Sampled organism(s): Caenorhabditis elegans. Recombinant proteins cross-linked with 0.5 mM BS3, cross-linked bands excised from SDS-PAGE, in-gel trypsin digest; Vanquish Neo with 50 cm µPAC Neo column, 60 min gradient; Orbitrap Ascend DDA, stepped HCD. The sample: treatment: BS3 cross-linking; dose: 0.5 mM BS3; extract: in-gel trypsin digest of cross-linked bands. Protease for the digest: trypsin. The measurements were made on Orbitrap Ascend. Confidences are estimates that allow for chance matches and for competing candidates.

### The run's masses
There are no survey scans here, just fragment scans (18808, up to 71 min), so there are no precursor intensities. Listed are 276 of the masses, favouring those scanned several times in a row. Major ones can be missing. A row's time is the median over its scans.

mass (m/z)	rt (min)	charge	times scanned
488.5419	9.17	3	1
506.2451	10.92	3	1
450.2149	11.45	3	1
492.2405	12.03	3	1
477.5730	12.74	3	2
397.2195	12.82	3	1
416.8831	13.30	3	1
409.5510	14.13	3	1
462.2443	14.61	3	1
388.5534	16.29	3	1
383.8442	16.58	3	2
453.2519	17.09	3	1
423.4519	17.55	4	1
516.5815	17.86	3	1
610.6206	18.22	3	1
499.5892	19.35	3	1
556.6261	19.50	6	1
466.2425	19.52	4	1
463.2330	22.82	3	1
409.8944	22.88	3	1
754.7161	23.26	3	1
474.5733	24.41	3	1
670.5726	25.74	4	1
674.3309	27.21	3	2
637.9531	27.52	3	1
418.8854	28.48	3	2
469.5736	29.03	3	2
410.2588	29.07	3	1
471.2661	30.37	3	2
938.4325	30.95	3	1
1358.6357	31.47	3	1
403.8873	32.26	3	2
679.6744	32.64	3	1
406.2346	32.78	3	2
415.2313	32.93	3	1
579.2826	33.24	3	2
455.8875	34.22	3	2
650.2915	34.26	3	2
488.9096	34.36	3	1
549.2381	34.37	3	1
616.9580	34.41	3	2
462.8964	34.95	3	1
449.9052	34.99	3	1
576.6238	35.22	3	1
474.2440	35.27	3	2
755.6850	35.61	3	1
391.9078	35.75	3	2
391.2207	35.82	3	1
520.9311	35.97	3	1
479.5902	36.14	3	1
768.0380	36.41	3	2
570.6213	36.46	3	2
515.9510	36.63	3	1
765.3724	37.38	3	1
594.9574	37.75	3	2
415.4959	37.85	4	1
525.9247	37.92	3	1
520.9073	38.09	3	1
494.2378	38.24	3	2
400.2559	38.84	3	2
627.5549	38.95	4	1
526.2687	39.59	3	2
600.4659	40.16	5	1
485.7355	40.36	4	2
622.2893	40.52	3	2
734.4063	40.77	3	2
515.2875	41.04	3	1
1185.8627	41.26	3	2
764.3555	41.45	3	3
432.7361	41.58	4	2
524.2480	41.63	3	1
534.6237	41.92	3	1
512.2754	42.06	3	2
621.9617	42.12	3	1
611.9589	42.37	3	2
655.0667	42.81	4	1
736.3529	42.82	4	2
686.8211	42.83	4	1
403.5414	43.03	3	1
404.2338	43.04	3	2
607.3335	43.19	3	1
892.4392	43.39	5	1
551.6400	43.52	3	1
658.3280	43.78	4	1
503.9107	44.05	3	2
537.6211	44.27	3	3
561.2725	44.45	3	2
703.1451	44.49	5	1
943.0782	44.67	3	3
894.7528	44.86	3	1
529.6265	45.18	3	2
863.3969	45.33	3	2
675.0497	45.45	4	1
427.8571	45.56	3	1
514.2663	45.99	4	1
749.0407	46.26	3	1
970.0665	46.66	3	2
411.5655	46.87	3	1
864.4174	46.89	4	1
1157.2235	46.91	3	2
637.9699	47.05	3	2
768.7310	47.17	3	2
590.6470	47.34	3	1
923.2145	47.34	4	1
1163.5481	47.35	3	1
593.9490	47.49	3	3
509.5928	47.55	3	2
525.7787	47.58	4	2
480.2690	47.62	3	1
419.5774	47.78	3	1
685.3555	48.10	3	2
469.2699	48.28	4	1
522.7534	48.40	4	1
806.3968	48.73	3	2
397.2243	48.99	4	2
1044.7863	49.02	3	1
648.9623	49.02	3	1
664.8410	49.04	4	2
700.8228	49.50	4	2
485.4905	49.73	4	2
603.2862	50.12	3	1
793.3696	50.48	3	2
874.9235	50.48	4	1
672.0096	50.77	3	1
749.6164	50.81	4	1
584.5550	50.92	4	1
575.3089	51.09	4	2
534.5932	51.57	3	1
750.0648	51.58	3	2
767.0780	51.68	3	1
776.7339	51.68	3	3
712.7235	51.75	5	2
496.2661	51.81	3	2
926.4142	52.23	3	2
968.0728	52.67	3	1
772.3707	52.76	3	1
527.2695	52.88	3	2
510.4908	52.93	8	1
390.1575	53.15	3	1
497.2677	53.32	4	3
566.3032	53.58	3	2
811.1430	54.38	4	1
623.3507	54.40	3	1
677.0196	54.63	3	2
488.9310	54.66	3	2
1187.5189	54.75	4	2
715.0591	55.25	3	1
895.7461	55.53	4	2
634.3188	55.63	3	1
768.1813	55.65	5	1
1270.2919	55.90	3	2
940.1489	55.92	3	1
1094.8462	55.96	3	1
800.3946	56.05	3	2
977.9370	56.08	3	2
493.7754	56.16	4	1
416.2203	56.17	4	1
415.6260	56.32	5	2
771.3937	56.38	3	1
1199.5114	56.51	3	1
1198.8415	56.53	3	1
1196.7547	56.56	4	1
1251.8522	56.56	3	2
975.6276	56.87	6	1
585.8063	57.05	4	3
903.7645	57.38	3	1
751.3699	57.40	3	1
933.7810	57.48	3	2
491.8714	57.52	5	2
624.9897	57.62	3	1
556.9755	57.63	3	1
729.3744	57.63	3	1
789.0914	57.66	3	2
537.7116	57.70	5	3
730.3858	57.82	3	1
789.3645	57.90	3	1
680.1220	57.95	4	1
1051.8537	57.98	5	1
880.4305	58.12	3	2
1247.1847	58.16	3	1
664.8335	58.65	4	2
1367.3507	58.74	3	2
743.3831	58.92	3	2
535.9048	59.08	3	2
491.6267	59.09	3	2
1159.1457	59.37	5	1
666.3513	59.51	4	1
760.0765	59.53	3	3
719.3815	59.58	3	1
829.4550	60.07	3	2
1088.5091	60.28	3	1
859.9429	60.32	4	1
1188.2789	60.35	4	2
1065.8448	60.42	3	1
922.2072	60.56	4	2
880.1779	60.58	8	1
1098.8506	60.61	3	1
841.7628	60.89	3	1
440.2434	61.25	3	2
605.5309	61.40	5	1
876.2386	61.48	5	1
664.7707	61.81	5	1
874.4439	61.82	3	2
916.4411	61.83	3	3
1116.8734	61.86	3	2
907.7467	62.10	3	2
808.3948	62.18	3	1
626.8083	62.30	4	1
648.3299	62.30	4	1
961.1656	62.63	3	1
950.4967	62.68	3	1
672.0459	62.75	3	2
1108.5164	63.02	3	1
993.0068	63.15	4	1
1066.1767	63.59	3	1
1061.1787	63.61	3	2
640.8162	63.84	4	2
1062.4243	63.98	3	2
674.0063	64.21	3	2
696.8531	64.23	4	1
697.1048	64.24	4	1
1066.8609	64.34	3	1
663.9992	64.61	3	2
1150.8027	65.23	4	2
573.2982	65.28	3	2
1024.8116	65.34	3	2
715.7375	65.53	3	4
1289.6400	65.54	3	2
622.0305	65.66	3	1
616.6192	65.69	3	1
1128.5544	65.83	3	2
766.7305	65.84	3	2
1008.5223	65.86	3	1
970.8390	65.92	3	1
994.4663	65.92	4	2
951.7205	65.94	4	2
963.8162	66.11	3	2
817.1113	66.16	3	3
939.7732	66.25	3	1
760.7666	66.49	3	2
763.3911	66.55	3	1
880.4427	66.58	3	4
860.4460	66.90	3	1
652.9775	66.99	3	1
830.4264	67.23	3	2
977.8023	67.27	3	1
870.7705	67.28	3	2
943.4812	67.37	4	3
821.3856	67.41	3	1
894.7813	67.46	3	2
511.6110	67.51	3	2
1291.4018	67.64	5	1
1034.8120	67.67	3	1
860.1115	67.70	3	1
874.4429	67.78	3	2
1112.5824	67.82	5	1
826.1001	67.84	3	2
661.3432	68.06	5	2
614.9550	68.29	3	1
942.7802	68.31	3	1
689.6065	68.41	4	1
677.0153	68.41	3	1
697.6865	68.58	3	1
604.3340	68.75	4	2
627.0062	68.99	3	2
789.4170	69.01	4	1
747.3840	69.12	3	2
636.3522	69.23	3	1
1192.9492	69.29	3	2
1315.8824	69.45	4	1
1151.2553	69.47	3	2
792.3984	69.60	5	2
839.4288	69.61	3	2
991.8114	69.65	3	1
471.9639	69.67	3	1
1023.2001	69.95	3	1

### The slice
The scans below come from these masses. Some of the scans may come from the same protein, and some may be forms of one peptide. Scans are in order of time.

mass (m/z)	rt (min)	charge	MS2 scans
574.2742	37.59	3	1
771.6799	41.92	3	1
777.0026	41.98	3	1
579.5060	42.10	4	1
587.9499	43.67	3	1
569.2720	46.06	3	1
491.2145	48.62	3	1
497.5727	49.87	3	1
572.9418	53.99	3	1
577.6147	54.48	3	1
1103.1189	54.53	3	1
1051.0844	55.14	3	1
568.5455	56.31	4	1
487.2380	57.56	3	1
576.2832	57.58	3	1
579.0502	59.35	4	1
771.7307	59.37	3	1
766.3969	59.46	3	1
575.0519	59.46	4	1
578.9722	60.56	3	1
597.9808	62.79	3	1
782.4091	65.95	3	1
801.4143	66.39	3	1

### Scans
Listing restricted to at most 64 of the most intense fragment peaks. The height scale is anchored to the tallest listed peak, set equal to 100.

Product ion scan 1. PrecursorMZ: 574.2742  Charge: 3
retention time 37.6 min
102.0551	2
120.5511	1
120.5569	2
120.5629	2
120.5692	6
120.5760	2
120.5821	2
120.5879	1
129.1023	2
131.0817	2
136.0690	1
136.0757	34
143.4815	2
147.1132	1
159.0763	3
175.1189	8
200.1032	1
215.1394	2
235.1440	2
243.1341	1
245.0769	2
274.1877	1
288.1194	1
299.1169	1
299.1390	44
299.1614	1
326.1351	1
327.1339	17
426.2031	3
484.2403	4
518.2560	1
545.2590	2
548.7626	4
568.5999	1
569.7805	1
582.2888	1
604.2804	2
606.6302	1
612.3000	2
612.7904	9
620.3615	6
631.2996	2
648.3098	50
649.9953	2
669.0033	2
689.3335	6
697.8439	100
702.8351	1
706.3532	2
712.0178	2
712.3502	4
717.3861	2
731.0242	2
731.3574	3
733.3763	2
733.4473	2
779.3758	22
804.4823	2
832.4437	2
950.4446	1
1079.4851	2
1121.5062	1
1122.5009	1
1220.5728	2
Candidates:
* YYVAQENFP(ox)FRDR, fair, 70%
* none of these, speculative, 30%
Fragment ions: 102.0551 E immonium; 136.0757 Y immonium; 175.1189 y1; 200.1032 internal AQ; 299.1390 a2; 327.1339 b2; 426.2031 b3; 484.2403 y7++; 548.7626 y8++; 568.5999 p-NH3+++; 604.2804 y9-NH3++; 612.7904 y9++; 648.3098 y10++; 689.3335 y5-NH3; 697.8439 y11++; 779.3758 y12++; 950.4446 y7-NH3; 1079.4851 y8-NH3

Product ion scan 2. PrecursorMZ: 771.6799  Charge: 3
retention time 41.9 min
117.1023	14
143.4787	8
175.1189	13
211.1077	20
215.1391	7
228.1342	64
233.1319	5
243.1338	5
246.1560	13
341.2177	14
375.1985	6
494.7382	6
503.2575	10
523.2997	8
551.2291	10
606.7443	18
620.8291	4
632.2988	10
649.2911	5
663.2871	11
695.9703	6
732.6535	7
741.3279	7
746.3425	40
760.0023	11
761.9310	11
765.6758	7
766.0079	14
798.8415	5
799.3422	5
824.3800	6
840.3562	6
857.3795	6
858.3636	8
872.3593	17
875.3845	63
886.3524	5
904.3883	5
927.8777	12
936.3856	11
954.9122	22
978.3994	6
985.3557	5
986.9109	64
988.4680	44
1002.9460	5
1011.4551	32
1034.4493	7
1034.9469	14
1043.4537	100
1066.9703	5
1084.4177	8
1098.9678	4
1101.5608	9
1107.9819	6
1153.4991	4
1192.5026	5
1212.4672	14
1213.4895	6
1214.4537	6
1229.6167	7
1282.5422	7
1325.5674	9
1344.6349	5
Candidates:
* VQLTQM(ox)DDDQLLENEQEAR with a sodium ion in place of a proton (+21.982 Da); the site is not settled, good, 90%
Fragment ions: 175.1189 y1; 211.1077 b2-NH3; 215.1391 internal LT; 228.1342 b2; 243.1338 internal LE; 246.1560 y2; 341.2177 b3; 375.1985 y3; 494.7382 y8++; 503.2575 y4; 632.2988 y5; 695.9703 y17+++; 741.3279 y12++; 746.3425 y6; 765.6758 p-H2O+++; 766.0079 p-NH3+++; 798.8415 y13++; 799.3422 y13++ M+1; 840.3562 y14-CH4SO++; 857.3795 y7-H2O; 858.3636 y7-NH3; 872.3593 y14++; 875.3845 y7; 904.3883 y15-CH4SO++; 927.8777 y15-NH3++; 936.3856 y15++; 954.9122 y16-CH4SO++; 978.3994 y16-NH3++; 986.9109 y16++; 988.4680 y8; 1011.4551 y17-CH4SO++; 1034.4493 y17-H2O++; 1034.9469 y17-NH3++; 1043.4537 y17++; 1084.4177 b9; 1098.9678 y18-NH3++; 1101.5608 y9; 1229.6167 y10; 1325.5674 b11; 1344.6349 y11

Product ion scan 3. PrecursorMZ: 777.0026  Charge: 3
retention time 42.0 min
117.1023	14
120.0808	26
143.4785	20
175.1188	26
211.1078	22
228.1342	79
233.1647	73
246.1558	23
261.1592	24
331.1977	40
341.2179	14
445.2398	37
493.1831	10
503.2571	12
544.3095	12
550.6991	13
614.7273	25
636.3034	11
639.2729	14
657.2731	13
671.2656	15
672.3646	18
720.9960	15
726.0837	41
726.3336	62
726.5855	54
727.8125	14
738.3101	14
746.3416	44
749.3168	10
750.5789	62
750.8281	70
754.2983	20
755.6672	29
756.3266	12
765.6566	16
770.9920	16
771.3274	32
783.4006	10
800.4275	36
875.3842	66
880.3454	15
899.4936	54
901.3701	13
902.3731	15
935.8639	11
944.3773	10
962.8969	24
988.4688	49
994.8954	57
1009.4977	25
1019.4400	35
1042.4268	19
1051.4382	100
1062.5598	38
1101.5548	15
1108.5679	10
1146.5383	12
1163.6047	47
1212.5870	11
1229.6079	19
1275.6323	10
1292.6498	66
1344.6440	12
Relative to scan 2, this peptide measures about 15.97 Da heavier. Recurring here: that scan's y2, y4, y6, y7, y8, y9, y10 and y11. Moved by the same mass, divided by the ion's charge: that scan's y12++ to 749.3168, y14++ to 880.3454, y15++ to 944.3773, y16++ to 994.8954, y17++ to 1051.4382.
Candidates:
* VQLTQM(ox)DDDQLLENEQEAR + a calcium ion in place of two protons (+37.947 Da) (site open), good, 90%
Fragment ions: 175.1188 y1; 211.1078 b2-NH3; 228.1342 b2; 246.1558 y2; 341.2179 b3; 503.2571 y4; 746.3416 y6; 749.3168 y12++; 755.6672 p-CH4SO+++; 770.9920 p-H2O+++; 771.3274 p-NH3+++; 875.3842 y7; 880.3454 y14++; 935.8639 y15-NH3++; 944.3773 y15++; 962.8969 y16-CH4SO++; 988.4688 y8; 994.8954 y16++; 1019.4400 y17-CH4SO++; 1042.4268 y17-H2O++; 1051.4382 y17++; 1101.5548 y9; 1212.5870 y10-NH3; 1229.6079 y10; 1344.6440 y11

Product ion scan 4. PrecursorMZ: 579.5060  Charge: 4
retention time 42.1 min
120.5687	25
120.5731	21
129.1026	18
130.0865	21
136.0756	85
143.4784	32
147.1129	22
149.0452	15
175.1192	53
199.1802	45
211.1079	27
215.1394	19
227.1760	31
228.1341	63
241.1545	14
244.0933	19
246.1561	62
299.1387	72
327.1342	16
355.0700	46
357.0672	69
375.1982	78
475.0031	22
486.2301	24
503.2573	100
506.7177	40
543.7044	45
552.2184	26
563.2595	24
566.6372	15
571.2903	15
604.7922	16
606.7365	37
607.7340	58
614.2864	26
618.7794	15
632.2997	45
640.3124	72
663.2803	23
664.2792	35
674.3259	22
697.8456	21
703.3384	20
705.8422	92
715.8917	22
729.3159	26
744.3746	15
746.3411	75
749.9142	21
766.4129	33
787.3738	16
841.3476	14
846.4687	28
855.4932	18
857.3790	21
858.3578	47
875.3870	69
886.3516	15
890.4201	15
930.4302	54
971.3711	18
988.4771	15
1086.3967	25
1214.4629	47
Relative to scan 2, the neutral mass is about 1.98 Da heavier. Shared peaks include scan 2's y1, y2, y3, y4, y5, y6, y7 and y8. Moved by the same mass: scan 2's b9 to 1086.3967.
Candidates:
* VQLTQM(ox)DDDQLLENEQEAR plus an aluminium ion in place of three protons (+23.958 Da), site not determined, good, 90%
Fragment ions: 175.1192 y1; 211.1079 b2-NH3; 228.1341 b2; 246.1561 y2; 375.1982 y3; 486.2301 y4-NH3; 503.2573 y4; 614.2864 y5-H2O; 632.2997 y5; 729.3159 y6-NH3; 746.3411 y6; 857.3790 y7-H2O; 858.3578 y7-NH3; 875.3870 y7; 971.3711 b8; 988.4771 y8; 1086.3967 b9; 1214.4629 b10

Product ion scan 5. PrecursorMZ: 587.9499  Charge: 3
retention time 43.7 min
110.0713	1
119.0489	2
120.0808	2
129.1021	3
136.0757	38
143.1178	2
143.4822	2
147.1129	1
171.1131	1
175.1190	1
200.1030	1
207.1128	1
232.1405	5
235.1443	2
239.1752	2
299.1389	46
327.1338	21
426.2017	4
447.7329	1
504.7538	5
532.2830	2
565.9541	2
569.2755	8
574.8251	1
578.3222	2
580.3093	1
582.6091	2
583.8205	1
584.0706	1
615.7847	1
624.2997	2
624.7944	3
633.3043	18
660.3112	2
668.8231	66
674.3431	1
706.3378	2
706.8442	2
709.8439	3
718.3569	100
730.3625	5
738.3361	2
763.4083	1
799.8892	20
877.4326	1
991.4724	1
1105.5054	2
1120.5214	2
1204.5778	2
Candidates:
* YYVAQENFPFRD(cam)R, fair, 65%
* none of these, speculative, 35%
Fragment ions: 120.0808 F immonium; 136.0757 Y immonium; 143.1178 internal VA-CO; 171.1131 internal VA; 175.1190 y1; 200.1030 internal AQ; 299.1389 a2; 327.1338 b2; 426.2017 b3; 447.7329 y6++; 504.7538 y7++; 569.2755 y8++; 624.2997 y9-H2O++; 624.7944 y9-NH3++; 633.3043 y9++; 660.3112 y10-NH3++; 668.8231 y10++; 709.8439 y11-NH3++; 718.3569 y11++; 730.3625 y5-NH3; 799.8892 y12++; 877.4326 y6-NH3; 991.4724 y7-NH3; 1120.5214 y8-NH3

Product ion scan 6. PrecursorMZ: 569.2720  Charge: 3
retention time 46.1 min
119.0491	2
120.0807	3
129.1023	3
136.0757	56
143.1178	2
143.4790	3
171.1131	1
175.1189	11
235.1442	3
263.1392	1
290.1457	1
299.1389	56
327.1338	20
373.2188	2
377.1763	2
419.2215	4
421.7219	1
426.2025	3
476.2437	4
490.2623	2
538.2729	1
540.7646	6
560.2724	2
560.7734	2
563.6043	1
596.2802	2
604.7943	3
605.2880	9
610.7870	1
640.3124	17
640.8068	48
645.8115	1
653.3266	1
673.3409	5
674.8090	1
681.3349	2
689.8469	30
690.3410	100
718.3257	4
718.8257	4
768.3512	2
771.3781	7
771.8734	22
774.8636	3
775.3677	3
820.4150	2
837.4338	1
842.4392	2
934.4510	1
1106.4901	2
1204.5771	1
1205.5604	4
Candidates:
* YYVAQ(deam)ENFPFRDR, good, 95%
Fragment ions: 120.0807 F immonium; 136.0757 Y immonium; 143.1178 internal VA-CO; 171.1131 internal VA; 175.1189 y1; 235.1442 internal YV-CO; 263.1392 internal YV; 290.1457 y2; 299.1389 a2; 327.1338 b2; 419.2215 y6++; 426.2025 b3; 476.2437 y7++; 540.7646 y8++; 596.2802 y9-H2O++; 605.2880 y9++; 640.8068 y10++; 673.3409 y5-NH3; 681.3349 y11-H2O++; 690.3410 y11++; 771.8734 y12++; 820.4150 y6-NH3; 837.4338 y6; 934.4510 y7-NH3

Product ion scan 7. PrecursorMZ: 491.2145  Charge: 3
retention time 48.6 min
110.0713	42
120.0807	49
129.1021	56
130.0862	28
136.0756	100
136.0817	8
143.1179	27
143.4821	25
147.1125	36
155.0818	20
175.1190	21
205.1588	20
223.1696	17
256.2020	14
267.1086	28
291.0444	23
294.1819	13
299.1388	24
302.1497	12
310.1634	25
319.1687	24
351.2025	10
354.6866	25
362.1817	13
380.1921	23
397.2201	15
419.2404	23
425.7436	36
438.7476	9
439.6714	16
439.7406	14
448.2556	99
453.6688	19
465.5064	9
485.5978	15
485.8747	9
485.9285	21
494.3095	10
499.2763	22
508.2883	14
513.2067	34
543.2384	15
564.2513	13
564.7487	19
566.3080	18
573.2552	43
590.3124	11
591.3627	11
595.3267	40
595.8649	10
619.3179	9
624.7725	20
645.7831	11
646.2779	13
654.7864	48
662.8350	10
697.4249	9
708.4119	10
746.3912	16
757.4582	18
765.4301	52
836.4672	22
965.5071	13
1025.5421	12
Relative to scan 6, the neutral mass is about 234.17 Da lighter. Shared peaks include that scan's y1. Moved by the same mass, divided by the ion's charge: that scan's y11++ to 573.2552 (y9++ here), y12++ to 654.7864 (y10++ here).
Candidates:
* YYVAQENFPFR + a calcium ion in place of two protons (+37.947 Da) (site open), good, 90%
Fragment ions: 120.0807 F immonium; 136.0756 Y immonium; 175.1190 y1; 299.1388 a2; 419.2404 y3; 564.2513 y9-H2O++; 566.3080 y4; 573.2552 y9++; 645.7831 y10-H2O++; 646.2779 y10-NH3++; 654.7864 y10++

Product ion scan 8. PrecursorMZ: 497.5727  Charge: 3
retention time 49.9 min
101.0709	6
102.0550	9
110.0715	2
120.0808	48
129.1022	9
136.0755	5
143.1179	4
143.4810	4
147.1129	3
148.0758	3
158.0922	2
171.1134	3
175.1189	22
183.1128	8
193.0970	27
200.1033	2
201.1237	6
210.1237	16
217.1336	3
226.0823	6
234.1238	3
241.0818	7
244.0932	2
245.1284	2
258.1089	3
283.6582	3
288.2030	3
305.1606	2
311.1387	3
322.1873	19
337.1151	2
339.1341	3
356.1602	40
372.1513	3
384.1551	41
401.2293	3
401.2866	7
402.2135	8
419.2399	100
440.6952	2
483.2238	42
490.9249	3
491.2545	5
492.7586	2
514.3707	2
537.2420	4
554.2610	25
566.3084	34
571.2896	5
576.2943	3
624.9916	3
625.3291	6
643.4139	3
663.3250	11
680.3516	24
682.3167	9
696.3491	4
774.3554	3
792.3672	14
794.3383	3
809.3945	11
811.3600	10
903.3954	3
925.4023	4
Compared with scan 7, this peptide measures about 19.07 Da heavier. The peaks in common include scan 7's y1, y3 and y4.
Candidates:
* (cam)-YYVAQENFPFR, fair, 75%
* none of these, speculative, 25%
Fragment ions: 101.0709 Q immonium; 102.0550 E immonium; 120.0808 F immonium; 136.0755 Y immonium; 143.1179 internal VA-CO; 158.0922 y1-NH3; 171.1134 internal VA; 175.1189 y1; 193.0970 a1; 200.1033 internal AQ; 210.1237 y3++; 217.1336 internal FP-CO; 226.0823 internal EN-H2O; 244.0932 internal EN; 245.1284 internal FP; 258.1089 internal QE; 283.6582 y4++; 305.1606 y2-NH3; 322.1873 y2; 356.1602 a2; 372.1513 internal QEN; 384.1551 b2; 401.2293 y3-H2O; 402.2135 y3-NH3; 419.2399 y3; 483.2238 b3; 554.2610 b4; 566.3084 y4; 663.3250 y5-NH3; 680.3516 y5; 682.3167 b5; 792.3672 y6-NH3; 794.3383 b6-NH3; 809.3945 y6; 811.3600 b6; 925.4023 b7

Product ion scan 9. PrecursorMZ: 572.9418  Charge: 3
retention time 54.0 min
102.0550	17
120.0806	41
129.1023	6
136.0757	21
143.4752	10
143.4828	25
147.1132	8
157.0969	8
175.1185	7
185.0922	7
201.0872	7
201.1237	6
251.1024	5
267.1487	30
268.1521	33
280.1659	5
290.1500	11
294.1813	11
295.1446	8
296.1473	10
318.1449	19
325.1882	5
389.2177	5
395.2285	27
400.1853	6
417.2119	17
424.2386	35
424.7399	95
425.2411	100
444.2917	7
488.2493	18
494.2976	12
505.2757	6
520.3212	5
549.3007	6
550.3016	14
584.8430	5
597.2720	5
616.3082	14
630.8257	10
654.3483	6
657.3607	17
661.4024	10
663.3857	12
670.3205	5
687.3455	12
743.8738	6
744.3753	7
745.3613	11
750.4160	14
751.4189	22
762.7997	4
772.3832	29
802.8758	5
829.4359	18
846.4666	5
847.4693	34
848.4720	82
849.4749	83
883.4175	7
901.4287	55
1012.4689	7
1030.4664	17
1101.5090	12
Candidates:
* W(diox)VVAQAEEDYVTFK, good, 90%
Fragment ions: 102.0550 E immonium; 120.0806 F immonium; 129.1023 y1-H2O; 136.0757 Y immonium; 147.1132 y1; 290.1500 a2; 294.1813 y2; 318.1449 b2; 389.2177 a3; 395.2285 y3; 400.1853 internal AQAE; 417.2119 b3; 488.2493 b4; 494.2976 y4; 616.3082 b5; 657.3607 y5; 670.3205 b6-NH3; 687.3455 b6; 772.3832 y6; 883.4175 y7-H2O; 901.4287 y7; 1012.4689 y8-H2O; 1030.4664 y8; 1101.5090 y9

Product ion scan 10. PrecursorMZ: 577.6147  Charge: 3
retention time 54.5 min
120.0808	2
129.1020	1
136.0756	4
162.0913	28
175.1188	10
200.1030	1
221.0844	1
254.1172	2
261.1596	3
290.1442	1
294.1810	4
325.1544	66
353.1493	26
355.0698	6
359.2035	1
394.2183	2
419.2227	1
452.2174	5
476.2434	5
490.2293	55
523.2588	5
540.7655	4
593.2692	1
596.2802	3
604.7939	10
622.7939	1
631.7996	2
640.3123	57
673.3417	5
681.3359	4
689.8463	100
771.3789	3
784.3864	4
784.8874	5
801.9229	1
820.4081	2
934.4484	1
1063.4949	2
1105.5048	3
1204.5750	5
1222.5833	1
Against scan 6, the neutral mass is about 25.03 Da heavier. The peaks in common include scan 6's y1, y2, y6++, y7++ and y8++.
Candidates:
* (+26)-YYVAQENFPFRDR, good, 85%
* none of these, speculative, 15%
Fragment ions: 120.0808 F immonium; 136.0756 Y immonium; 162.0913 a1; 175.1188 y1; 200.1030 internal AQ; 290.1442 y2; 325.1544 a2; 353.1493 b2; 419.2227 y6++; 452.2174 b3; 476.2434 y7++; 523.2588 b4; 540.7655 y8++; 596.2802 y9-NH3++; 604.7939 y9++; 631.7996 y10-NH3++; 640.3123 y10++; 673.3417 y5-NH3; 681.3359 y11-NH3++; 689.8463 y11++; 771.3789 y12++; 820.4081 y6-NH3; 934.4484 y7-NH3; 1063.4949 y8-NH3

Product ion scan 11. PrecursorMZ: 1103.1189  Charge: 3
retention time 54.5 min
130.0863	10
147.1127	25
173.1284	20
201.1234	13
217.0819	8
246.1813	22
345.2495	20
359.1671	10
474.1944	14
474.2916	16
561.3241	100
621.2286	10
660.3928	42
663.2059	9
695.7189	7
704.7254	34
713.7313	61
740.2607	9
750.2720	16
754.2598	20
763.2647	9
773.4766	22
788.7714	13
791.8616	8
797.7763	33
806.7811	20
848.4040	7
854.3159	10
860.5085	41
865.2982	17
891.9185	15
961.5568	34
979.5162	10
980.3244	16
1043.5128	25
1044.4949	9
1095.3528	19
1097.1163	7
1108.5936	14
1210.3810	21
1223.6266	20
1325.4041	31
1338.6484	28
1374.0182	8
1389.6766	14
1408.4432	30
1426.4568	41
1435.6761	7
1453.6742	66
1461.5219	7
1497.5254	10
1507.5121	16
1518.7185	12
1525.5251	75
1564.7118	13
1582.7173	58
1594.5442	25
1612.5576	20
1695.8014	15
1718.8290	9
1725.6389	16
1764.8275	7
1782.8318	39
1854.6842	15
Candidates:
* RSDDM(ox)EDDDDDTVSLEDDDM(ox)TSLVSEVVK, firm, 99%
Fragment ions: 130.0863 y1-NH3; 147.1127 y1; 173.1284 y3++; 201.1234 internal TV; 217.0819 internal DT; 246.1813 y2; 345.2495 y3; 359.1671 b3; 474.1944 b4; 474.2916 y4; 561.3241 y5; 621.2286 b5; 660.3928 y6; 663.2059 b11++; 704.7254 b12-H2O++; 713.7313 b12++; 750.2720 b6; 754.2598 b13-H2O++; 763.2647 b13++; 773.4766 y7; 791.8616 y14++; 797.7763 b14-H2O++; 806.7811 b14++; 848.4040 y15++; 854.3159 b15-H2O++; 860.5085 y8; 865.2982 b7; 891.9185 y16++; 961.5568 y9; 980.3244 b8; 1095.3528 b9; 1097.1163 p-H2O+++; 1108.5936 y10; 1210.3810 b10; 1223.6266 y11; 1325.4041 b11; 1338.6484 y12; 1374.0182 b24++; 1389.6766 y13-CH4SO; 1408.4432 b12-H2O; 1426.4568 b12; 1453.6742 y13; 1461.5219 b13-CH4SO; 1497.5254 a13; 1507.5121 b13-H2O; 1518.7185 y14-CH4SO; 1525.5251 b13; 1564.7118 y14-H2O; 1582.7173 y14; 1594.5442 b14-H2O; 1612.5576 b14; 1695.8014 y15; 1718.8290 y16-CH4SO; 1725.6389 b15; 1764.8275 y16-H2O; 1782.8318 y16; 1854.6842 b16

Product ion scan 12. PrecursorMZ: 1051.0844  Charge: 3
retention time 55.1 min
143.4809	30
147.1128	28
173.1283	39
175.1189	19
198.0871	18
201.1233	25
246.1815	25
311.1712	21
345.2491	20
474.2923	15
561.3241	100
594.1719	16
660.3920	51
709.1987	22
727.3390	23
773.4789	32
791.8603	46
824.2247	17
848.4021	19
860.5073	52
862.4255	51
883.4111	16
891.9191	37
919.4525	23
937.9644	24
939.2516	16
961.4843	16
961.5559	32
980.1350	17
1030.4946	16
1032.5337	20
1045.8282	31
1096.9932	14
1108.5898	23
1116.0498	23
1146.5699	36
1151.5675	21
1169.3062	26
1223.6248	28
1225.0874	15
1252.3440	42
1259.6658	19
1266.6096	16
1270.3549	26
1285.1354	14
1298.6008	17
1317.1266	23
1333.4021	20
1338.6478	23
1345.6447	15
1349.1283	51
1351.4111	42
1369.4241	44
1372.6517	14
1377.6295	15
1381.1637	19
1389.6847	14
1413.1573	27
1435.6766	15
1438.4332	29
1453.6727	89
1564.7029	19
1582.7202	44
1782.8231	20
Relative to scan 11, the neutral mass is about 156.10 Da lighter. Shared peaks include scan 11's y11, y12, y13, y14, y14++, y15++, y16 and y16++. Moved by the same mass: that scan's b6 to 594.1719 (b5 here), b7 to 709.1987 (b6 here), b8 to 824.2247 (b7 here), b9 to 939.2516 (b8 here), b11 to 1169.3062 (b10 here).
Candidates:
* SDDM(ox)EDDDDDTVSLEDDDM(ox)TSLVSEVVK, firm, 99%
Fragment ions: 147.1128 y1; 173.1283 y3++; 201.1233 internal TV; 246.1815 y2; 345.2491 y3; 474.2923 y4; 561.3241 y5; 594.1719 b5; 660.3920 y6; 709.1987 b6; 727.3390 y13++; 773.4789 y7; 791.8603 y14++; 824.2247 b7; 848.4021 y15++; 860.5073 y8; 883.4111 y16-NH3++; 891.9191 y16++; 939.2516 b8; 961.5559 y9; 1108.5898 y10; 1169.3062 b10; 1223.6248 y11; 1252.3440 b11-H2O; 1270.3549 b11; 1338.6478 y12; 1351.4111 b12-H2O; 1369.4241 b12; 1438.4332 b13-H2O; 1453.6727 y13; 1564.7029 y14-H2O; 1582.7202 y14; 1782.8231 y16

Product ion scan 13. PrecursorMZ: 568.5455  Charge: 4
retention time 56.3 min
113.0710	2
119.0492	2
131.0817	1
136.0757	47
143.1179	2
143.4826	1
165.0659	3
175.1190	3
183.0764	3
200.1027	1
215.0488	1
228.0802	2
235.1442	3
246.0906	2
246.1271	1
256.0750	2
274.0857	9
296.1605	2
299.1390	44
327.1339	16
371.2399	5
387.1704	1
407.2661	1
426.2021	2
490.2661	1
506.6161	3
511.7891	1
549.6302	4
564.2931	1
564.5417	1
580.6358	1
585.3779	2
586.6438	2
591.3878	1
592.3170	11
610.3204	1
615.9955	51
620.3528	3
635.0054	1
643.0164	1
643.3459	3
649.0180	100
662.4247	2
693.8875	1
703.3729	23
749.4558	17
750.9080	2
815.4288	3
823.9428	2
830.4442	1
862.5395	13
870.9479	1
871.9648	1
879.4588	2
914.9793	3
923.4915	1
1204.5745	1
Compared with scan 6, this peptide measures about 565.36 Da heavier. Recurring here: scan 6's b2, b3 and y1. Moved by the same mass, divided by the ion's charge: that scan's y10++ to 923.4915 (y15++ here).
Candidates:
* YYVAQENFPFRDRIPSLR, firm, 99%
Fragment ions: 136.0757 Y immonium; 175.1190 y1; 200.1027 internal AQ; 299.1390 a2; 327.1339 b2; 371.2399 y6++; 426.2021 b3; 506.6161 y12+++; 549.6302 y13+++; 564.2931 p-NH3++++; 564.5417 p-NH3++++ M+1; 585.3779 y5; 592.3170 y14+++; 615.9955 y15+++; 620.3528 y10-NH3++; 649.0180 y16+++; 693.8875 y11-NH3++; 703.3729 y17+++; 750.9080 y12-NH3++; 815.4288 y13-NH3++; 823.9428 y13++; 879.4588 y14-NH3++; 914.9793 y15-NH3++; 923.4915 y15++

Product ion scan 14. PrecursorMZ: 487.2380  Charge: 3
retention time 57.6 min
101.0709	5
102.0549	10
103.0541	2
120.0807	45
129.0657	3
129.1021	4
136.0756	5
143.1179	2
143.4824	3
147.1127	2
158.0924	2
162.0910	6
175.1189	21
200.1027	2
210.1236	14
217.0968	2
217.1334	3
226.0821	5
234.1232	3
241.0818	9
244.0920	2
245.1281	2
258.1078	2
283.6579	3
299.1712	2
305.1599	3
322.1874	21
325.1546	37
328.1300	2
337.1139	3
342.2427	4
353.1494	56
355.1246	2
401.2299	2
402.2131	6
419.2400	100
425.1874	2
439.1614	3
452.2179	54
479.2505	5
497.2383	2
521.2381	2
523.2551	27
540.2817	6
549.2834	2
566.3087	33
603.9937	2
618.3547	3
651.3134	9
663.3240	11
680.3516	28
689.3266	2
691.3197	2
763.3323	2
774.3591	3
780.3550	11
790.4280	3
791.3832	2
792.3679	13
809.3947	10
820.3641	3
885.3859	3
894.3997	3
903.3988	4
Compared with scan 10, the neutral mass is about 271.13 Da lighter. The peaks in common include that scan's b2, b3, b4 and y1. Shifted by that mass, divided by the ion's charge: that scan's y6++ to 283.6579 (y4++ here).
Candidates:
* (+26)-YYVAQENFPFR, good, 90%
Fragment ions: 101.0709 Q immonium; 102.0549 E immonium; 120.0807 F immonium; 136.0756 Y immonium; 158.0924 y1-NH3; 162.0910 a1; 175.1189 y1; 200.1027 internal AQ; 210.1236 y3++; 217.1334 internal FP-CO; 226.0821 internal EN-H2O; 244.0920 internal EN; 245.1281 internal FP; 258.1078 internal QE; 283.6579 y4++; 299.1712 internal VAQ; 305.1599 y2-NH3; 322.1874 y2; 325.1546 a2; 353.1494 b2; 401.2299 y3-H2O; 402.2131 y3-NH3; 419.2400 y3; 452.2179 b3; 523.2551 b4; 549.2834 y4-NH3; 566.3087 y4; 651.3134 b5; 663.3240 y5-NH3; 680.3516 y5; 763.3323 b6-NH3; 780.3550 b6; 791.3832 y6-H2O; 792.3679 y6-NH3; 809.3947 y6; 894.3997 b7

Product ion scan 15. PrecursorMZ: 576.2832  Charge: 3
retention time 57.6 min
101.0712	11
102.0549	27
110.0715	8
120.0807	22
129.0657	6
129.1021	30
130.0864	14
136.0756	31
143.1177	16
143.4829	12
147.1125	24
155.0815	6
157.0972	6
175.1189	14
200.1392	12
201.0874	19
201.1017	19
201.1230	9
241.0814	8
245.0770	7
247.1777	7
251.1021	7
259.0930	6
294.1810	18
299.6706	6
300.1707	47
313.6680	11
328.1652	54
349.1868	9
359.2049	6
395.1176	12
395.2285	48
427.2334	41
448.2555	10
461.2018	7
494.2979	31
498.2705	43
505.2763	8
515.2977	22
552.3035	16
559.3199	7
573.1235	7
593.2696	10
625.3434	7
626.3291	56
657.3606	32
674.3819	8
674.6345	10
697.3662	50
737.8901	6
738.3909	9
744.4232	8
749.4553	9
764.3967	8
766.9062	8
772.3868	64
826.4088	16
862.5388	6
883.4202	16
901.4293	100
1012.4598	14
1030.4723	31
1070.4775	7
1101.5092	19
Against scan 9, this peptide measures about 10.02 Da heavier. Recurring here: that scan's y2, y3, y4, y5, y6, y7, y8 and y9. Shifted by that mass: scan 9's b2 to 328.1652, b3 to 427.2334, b4 to 498.2705, b5 to 626.3291, b6 to 697.3662.
Candidates:
* (ac)-WVVAQAEEDYVTFK, good, 90%
Fragment ions: 101.0712 Q immonium; 102.0549 E immonium; 120.0807 F immonium; 129.1021 y1-H2O; 130.0864 y1-NH3; 136.0756 Y immonium; 147.1125 y1; 201.0874 internal AE; 201.1017 a1; 201.1230 internal VT; 241.0814 internal EE-H2O; 245.0770 internal ED; 259.0930 internal EE; 294.1810 y2; 300.1707 a2; 328.1652 b2; 395.2285 y3; 427.2334 b3; 494.2979 y4; 498.2705 b4; 626.3291 b5; 657.3606 y5; 697.3662 b6; 772.3868 y6; 826.4088 b7; 883.4202 y7-H2O; 901.4293 y7; 1012.4598 y8-H2O; 1030.4723 y8; 1070.4775 b9; 1101.5092 y9

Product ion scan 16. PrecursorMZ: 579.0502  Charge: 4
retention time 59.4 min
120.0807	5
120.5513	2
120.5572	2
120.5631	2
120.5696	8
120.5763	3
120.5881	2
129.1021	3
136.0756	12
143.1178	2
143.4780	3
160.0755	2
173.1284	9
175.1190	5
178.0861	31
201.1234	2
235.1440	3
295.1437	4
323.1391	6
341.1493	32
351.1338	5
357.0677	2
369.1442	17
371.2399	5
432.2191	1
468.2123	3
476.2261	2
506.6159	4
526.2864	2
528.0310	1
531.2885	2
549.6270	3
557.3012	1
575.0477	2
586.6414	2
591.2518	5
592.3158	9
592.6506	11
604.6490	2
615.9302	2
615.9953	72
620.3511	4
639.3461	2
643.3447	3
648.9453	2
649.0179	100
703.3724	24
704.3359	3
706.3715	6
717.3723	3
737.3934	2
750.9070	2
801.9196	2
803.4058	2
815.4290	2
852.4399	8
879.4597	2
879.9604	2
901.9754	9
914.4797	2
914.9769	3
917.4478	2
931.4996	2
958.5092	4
Candidates:
* (ac)-YYVAQENFPFRDRIPSLR, speculative, 35%
* none of these, fair, 65%
Fragment ions: 120.0807 F immonium; 136.0756 Y immonium; 173.1284 internal SL-CO; 175.1190 y1; 178.0861 a1; 201.1234 internal SL; 341.1493 a2; 351.1338 b2-H2O; 369.1442 b2; 371.2399 y6++; 468.2123 b3; 506.6159 y12+++; 549.6270 y13+++; 592.3158 y14+++; 592.6506 y14+++ M+1; 615.9953 y15+++; 620.3511 y10-NH3++; 649.0179 y16+++; 703.3724 y17+++; 750.9070 y12-NH3++; 815.4290 y13-NH3++; 879.4597 y14-NH3++; 879.9604 y14-NH3++ M+1; 914.4797 y15-H2O++; 914.9769 y15-NH3++

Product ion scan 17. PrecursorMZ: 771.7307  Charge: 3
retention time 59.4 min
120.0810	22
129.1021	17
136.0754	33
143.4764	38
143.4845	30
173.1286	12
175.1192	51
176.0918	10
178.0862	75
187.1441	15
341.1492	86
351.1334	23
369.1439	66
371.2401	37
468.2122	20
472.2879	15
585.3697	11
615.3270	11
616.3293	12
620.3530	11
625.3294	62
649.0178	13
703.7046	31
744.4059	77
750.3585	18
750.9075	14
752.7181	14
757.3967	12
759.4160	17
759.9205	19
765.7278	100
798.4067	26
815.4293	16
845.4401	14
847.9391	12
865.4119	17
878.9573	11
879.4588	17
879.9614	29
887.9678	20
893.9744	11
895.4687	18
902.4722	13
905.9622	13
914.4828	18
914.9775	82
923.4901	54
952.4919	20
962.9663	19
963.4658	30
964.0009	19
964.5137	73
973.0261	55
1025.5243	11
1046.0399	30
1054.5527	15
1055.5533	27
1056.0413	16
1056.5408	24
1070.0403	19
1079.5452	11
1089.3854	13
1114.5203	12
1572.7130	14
Compared with scan 13, the neutral mass is about 42.02 Da heavier. Shared peaks include that scan's y1, y5, y6++, y15++ and y16+++. Moved by the same mass: scan 13's b2 to 369.1439, b3 to 468.2122.
Candidates:
* (ac)-YYVAQENFPFRDRIPSLR, fair, 80%
* none of these, speculative, 20%
Fragment ions: 120.0810 F immonium; 136.0754 Y immonium; 175.1192 y1; 178.0862 a1; 341.1492 a2; 351.1334 b2-H2O; 369.1439 b2; 371.2401 y6++; 468.2122 b3; 472.2879 y4; 585.3697 y5; 620.3530 y10-NH3++; 649.0178 y16+++; 750.9075 y12-NH3++; 759.4160 y12++; 759.9205 y12++ M+1; 765.7278 p-H2O+++; 815.4293 y13-NH3++; 878.9573 y14-H2O++; 879.4588 y14-NH3++; 879.9614 y14-NH3++ M+1; 887.9678 y14++; 914.4828 y15-H2O++; 914.9775 y15-NH3++; 923.4901 y15++; 964.5137 y16-NH3++; 973.0261 y16++; 1046.0399 y17-NH3++; 1054.5527 y17++; 1070.0403 b17++; 1572.7130 b12

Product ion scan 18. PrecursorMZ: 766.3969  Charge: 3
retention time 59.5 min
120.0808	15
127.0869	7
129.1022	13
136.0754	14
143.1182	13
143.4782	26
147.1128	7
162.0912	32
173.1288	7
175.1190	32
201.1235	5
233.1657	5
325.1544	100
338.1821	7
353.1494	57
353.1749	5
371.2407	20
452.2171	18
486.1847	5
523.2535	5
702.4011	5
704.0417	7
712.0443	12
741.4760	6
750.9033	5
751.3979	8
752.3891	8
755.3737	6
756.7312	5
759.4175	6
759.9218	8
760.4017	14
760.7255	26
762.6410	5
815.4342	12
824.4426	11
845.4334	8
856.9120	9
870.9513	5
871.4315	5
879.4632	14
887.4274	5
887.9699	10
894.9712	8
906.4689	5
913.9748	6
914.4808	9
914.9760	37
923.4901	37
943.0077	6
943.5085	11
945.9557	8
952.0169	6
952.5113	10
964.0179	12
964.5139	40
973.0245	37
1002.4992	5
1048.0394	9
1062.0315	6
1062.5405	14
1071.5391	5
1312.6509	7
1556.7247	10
Candidates:
* (+26)-YYVAQENFPFRDRIPSLR, speculative, 35%
* none of these, fair, 65%
Fragment ions: 120.0808 F immonium; 136.0754 Y immonium; 162.0912 a1; 173.1288 internal SL-CO; 175.1190 y1; 201.1235 internal SL; 325.1544 a2; 353.1494 b2; 371.2407 y6++; 452.2171 b3; 523.2535 b4; 702.4011 y11++; 741.4760 y6; 750.9033 y12-NH3++; 759.4175 y12++; 759.9218 y12++ M+1; 760.4017 p-H2O+++; 760.7255 p-NH3+++; 815.4342 y13-NH3++; 856.9120 b13++; 879.4632 y14-NH3++; 887.9699 y14++; 914.4808 y15-H2O++; 914.9760 y15-NH3++; 923.4901 y15++; 964.0179 y16-H2O++; 964.5139 y16-NH3++; 973.0245 y16++; 1062.0315 b17++; 1062.5405 b17++ M+1; 1556.7247 b12

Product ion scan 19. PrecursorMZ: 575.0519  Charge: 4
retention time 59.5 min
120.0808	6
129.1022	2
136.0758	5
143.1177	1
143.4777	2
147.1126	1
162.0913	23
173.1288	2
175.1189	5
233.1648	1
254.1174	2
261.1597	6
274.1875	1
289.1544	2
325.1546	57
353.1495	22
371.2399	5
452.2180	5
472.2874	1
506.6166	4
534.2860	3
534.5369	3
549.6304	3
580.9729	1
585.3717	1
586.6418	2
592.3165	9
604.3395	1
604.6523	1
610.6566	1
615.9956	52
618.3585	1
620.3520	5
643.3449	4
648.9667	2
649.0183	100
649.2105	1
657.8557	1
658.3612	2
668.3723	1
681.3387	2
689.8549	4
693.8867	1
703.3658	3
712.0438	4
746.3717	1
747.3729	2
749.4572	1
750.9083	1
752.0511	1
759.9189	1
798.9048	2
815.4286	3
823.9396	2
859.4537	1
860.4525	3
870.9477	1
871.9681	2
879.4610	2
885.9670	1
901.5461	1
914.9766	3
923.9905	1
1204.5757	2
Relative to scan 13, this peptide measures about 26.03 Da heavier. Recurring here: that scan's y6++, y12+++, y13++, y13+++, y14+++, y15+++, y16+++ and y17+++. Shifted by that mass: that scan's b2 to 353.1495, b3 to 452.2180.
Candidates:
* (+26)-YYVAQENFPFRDRIPSLR, good, 85%
* none of these, speculative, 15%
Fragment ions: 120.0808 F immonium; 136.0758 Y immonium; 162.0913 a1; 175.1189 y1; 325.1546 a2; 353.1495 b2; 371.2399 y6++; 452.2180 b3; 472.2874 y4; 506.6166 y12+++; 549.6304 y13+++; 585.3717 y5; 592.3165 y14+++; 615.9956 y15+++; 620.3520 y10-NH3++; 649.0183 y16+++; 693.8867 y11-NH3++; 703.3658 y17+++; 750.9083 y12-NH3++; 815.4286 y13-NH3++; 823.9396 y13++; 879.4610 y14-NH3++; 914.9766 y15-NH3++

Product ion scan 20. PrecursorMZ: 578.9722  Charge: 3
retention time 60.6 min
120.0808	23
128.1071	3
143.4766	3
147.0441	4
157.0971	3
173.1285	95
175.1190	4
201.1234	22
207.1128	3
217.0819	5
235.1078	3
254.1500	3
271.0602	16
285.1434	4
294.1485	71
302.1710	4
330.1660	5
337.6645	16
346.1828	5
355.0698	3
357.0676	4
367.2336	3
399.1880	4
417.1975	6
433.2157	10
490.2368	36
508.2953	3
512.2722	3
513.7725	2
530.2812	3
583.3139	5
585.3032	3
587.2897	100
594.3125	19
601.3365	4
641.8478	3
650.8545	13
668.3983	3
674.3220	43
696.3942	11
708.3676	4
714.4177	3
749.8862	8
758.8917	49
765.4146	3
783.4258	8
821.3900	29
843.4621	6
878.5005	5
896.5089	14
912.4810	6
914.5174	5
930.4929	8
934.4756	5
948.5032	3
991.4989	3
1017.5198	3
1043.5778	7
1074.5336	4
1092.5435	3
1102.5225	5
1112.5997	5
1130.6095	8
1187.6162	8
Candidates:
* SITDILTGLFSPGSGNR, firm, 99%
Fragment ions: 120.0808 F immonium; 173.1285 a2; 175.1190 y1; 201.1234 b2; 207.1128 internal FS-CO; 217.0819 internal TD; 235.1078 internal FS; 285.1434 y6-H2O++; 294.1485 y6++; 302.1710 b3; 330.1660 internal ITD; 337.6645 y7++; 346.1828 y3; 399.1880 b4-H2O; 417.1975 b4; 433.2157 y4; 490.2368 y5; 512.2722 b5-H2O; 530.2812 b5; 587.2897 y6; 594.3125 y12-H2O++; 650.8545 y13-H2O++; 674.3220 y7; 708.3676 y14-H2O++; 758.8917 y15-H2O++; 783.4258 b8-H2O; 821.3900 y8; 896.5089 b9-H2O; 914.5174 b9; 934.4756 y9; 991.4989 y10; 1043.5778 b10-H2O; 1074.5336 y11-H2O; 1092.5435 y11; 1130.6095 b11-H2O; 1187.6162 y12-H2O

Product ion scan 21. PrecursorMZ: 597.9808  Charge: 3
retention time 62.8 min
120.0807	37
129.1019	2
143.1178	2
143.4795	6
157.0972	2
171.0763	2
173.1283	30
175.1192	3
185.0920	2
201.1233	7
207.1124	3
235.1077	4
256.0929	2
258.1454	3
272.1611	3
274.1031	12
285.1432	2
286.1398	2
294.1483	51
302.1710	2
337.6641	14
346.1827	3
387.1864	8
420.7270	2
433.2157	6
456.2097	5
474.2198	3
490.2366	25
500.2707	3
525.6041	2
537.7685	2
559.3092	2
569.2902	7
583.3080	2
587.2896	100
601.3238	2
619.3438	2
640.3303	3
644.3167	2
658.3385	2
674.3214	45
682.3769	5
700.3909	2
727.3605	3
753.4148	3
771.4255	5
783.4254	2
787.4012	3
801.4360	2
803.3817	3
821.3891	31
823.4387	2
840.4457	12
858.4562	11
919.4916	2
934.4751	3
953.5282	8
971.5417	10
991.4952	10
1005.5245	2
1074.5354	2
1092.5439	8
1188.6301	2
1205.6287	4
Relative to scan 20, this peptide measures about 57.03 Da heavier. The peaks in common include that scan's y6, y6++, y7, y7++, y8, y9, y10 and y11. Shifted by that mass: that scan's b4 to 474.2198, b9 to 971.5417.
Candidates:
* SITD(cam)ILTGLFSPGSGNR, good, 90%
Fragment ions: 120.0807 F immonium; 157.0972 internal SP-CO; 173.1283 a2; 175.1192 y1; 185.0920 internal SP; 201.1233 b2; 207.1124 internal FS-CO; 235.1077 internal FS; 256.0929 internal TD(cam)-H2O; 258.1454 internal D(cam)I-CO; 272.1611 internal LTG; 274.1031 internal TD(cam); 285.1432 y6-H2O++; 286.1398 internal D(cam)I; 294.1483 y6++; 302.1710 b3; 337.6641 y7++; 346.1827 y3; 387.1864 internal ITD(cam); 433.2157 y4; 456.2097 b4-H2O; 474.2198 b4; 490.2366 y5; 500.2707 internal ITD(cam)I; 537.7685 y11-H2O++; 569.2902 b5-H2O; 587.2896 y6; 674.3214 y7; 682.3769 b6-H2O; 700.3909 b6; 783.4254 b7-H2O; 787.4012 y15-H2O++; 801.4360 b7; 803.3817 y8-H2O; 821.3891 y8; 840.4457 b8-H2O; 858.4562 b8; 934.4751 y9; 953.5282 b9-H2O; 971.5417 b9; 991.4952 y10; 1074.5354 y11-H2O; 1092.5439 y11

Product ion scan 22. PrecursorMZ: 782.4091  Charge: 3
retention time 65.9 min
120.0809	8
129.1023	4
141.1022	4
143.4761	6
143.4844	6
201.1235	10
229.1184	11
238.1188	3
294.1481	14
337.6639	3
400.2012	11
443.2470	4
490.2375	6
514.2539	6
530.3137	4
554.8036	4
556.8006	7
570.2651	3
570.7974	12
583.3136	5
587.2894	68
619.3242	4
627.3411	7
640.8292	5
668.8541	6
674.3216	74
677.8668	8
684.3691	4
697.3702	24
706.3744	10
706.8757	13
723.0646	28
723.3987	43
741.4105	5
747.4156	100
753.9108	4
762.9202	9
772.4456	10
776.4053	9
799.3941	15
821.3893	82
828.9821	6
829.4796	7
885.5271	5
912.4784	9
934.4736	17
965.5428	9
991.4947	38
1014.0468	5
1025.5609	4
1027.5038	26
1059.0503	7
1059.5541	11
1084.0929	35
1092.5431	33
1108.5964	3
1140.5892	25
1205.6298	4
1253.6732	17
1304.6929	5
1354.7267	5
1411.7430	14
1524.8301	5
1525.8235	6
Relative to scan 21, the neutral mass is about 553.28 Da heavier. Shared peaks include scan 21's y6, y6++, y7, y7++, y8, y9, y10 and y11. Moved by the same mass: that scan's b4 to 1027.5038 (b9 here), b6 to 1253.6732 (b11 here), b7 to 1354.7267 (b12 here), b8 to 1411.7430 (b13 here), b9 to 1524.8301 (b14 here).
Candidates:
* VEPERSITDILTGLFSPGSGNR, good, 95%
Fragment ions: 120.0809 F immonium; 201.1235 a2; 229.1184 b2; 294.1481 y6++; 337.6639 y7++; 443.2470 internal ITDI; 490.2375 y5; 514.2539 b9++; 570.2651 y6-NH3; 570.7974 b10++; 587.2894 y6; 627.3411 b11++; 668.8541 b12-H2O++; 674.3216 y7; 677.8668 b12++; 684.3691 internal PERSIT; 697.3702 b13-H2O++; 706.3744 b13++; 706.8757 b13++ M+1; 753.9108 b14-H2O++; 762.9202 b14++; 776.4053 p-H2O+++; 821.3893 y8; 912.4784 b8; 934.4736 y9; 991.4947 y10; 1027.5038 b9; 1059.0503 y20++; 1059.5541 y20++ M+1; 1092.5431 y11; 1140.5892 b10; 1205.6298 y12; 1253.6732 b11; 1354.7267 b12; 1411.7430 b13; 1524.8301 b14; 1525.8235 b14 M+1

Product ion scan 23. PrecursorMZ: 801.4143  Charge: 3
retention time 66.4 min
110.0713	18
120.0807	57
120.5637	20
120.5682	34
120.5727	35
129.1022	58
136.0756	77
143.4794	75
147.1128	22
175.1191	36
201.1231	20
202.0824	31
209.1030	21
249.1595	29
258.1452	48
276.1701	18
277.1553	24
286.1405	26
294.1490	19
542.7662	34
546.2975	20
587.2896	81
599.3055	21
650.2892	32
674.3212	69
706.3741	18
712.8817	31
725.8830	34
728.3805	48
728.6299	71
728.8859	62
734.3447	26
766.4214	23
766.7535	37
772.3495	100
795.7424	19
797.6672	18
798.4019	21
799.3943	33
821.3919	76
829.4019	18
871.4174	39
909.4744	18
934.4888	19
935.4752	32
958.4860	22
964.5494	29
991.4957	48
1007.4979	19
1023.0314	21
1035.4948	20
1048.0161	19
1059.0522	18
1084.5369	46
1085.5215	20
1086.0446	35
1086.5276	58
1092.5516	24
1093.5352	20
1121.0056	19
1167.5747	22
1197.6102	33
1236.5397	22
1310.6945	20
Candidates:
* VE(cam)PERSITDILTGLFSPGSGNR, speculative, 20%
* (cam)-VEPERSITDILTGLFSPGSGNR, speculative, 15%
* none of these, fair, 65%
Too few site-determining ions to place the modification firmly.
Fragment ions (first sequence): 120.0807 F immonium; 175.1191 y1; 202.0824 internal GSG; 258.1452 a2; 286.1405 b2; 294.1490 y6++; 542.7662 b9++; 587.2896 y6; 599.3055 b10++; 674.3212 y7; 706.3741 b12++; 725.8830 b13-H2O++; 795.7424 p-NH3+++; 821.3919 y8; 991.4957 y10; 1059.0522 y20++; 1084.5369 b9; 1092.5516 y11; 1197.6102 b10; 1310.6945 b11

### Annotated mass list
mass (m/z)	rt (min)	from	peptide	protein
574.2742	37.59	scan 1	YYVAQENFP(ox)FRDR (uncertain)	dpy-28, if the peptide is right
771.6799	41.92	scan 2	VQLTQM(ox)DDDQLLENEQEAR with a sodium ion in place of a proton (+21.982 Da) (unlocalised)	dpy-28
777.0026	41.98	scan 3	VQLTQM(ox)DDDQLLENEQEAR with a calcium ion in place of two protons (+37.947 Da) (unlocalised)	dpy-28
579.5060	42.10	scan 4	VQLTQM(ox)DDDQLLENEQEAR and an aluminium ion in place of three protons (+23.958 Da), position not fixed by the fragments	dpy-28
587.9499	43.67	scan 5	YYVAQENFPFRD(cam)R (uncertain)	dpy-28, if the peptide is right
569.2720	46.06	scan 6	YYVAQ(deam)ENFPFRDR	dpy-28
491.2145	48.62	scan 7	YYVAQENFPFR with a calcium ion in place of two protons (+37.947 Da); the site is not settled	dpy-28
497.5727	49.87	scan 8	(cam)-YYVAQENFPFR (uncertain)	dpy-28, if the peptide is right
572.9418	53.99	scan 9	W(diox)VVAQAEEDYVTFK	dpy-28
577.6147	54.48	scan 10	(+26)-YYVAQENFPFRDR	dpy-28
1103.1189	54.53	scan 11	RSDDM(ox)EDDDDDTVSLEDDDM(ox)TSLVSEVVK	dpy-28
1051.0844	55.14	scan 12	SDDM(ox)EDDDDDTVSLEDDDM(ox)TSLVSEVVK	dpy-28
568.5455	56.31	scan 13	YYVAQENFPFRDRIPSLR	dpy-28
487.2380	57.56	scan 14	(+26)-YYVAQENFPFR	dpy-28
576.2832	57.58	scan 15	(ac)-WVVAQAEEDYVTFK	dpy-28
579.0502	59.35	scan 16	(ac)-YYVAQENFPFRDRIPSLR (only a guess)	dpy-28, if the peptide is right
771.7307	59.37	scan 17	(ac)-YYVAQENFPFRDRIPSLR (uncertain)	dpy-28, if the peptide is right
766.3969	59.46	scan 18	(+26)-YYVAQENFPFRDRIPSLR (only a guess)	dpy-28, if the peptide is right
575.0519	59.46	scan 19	(+26)-YYVAQENFPFRDRIPSLR	dpy-28
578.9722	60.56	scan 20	SITDILTGLFSPGSGNR	dpy-28
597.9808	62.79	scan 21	SITD(cam)ILTGLFSPGSGNR	dpy-28
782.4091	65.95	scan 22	VEPERSITDILTGLFSPGSGNR	dpy-28
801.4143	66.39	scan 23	VE(cam)PERSITDILTGLFSPGSGNR (only a guess)	dpy-28, if the peptide is right

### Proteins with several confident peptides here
- Scans 2, 3, 4, 6, 7, 9, 10, 11, 12, 13, 14, 15, 19, 20, 21 and 22: 9 peptides of Condensin complex subunit 1 (dpy-28, Q9U2M1). These scans cover residues 565-586, 590-607 and 610-671 of its 1499 residues. Scans 1, 5, 8, 16, 17, 18 and 23 may belong here too.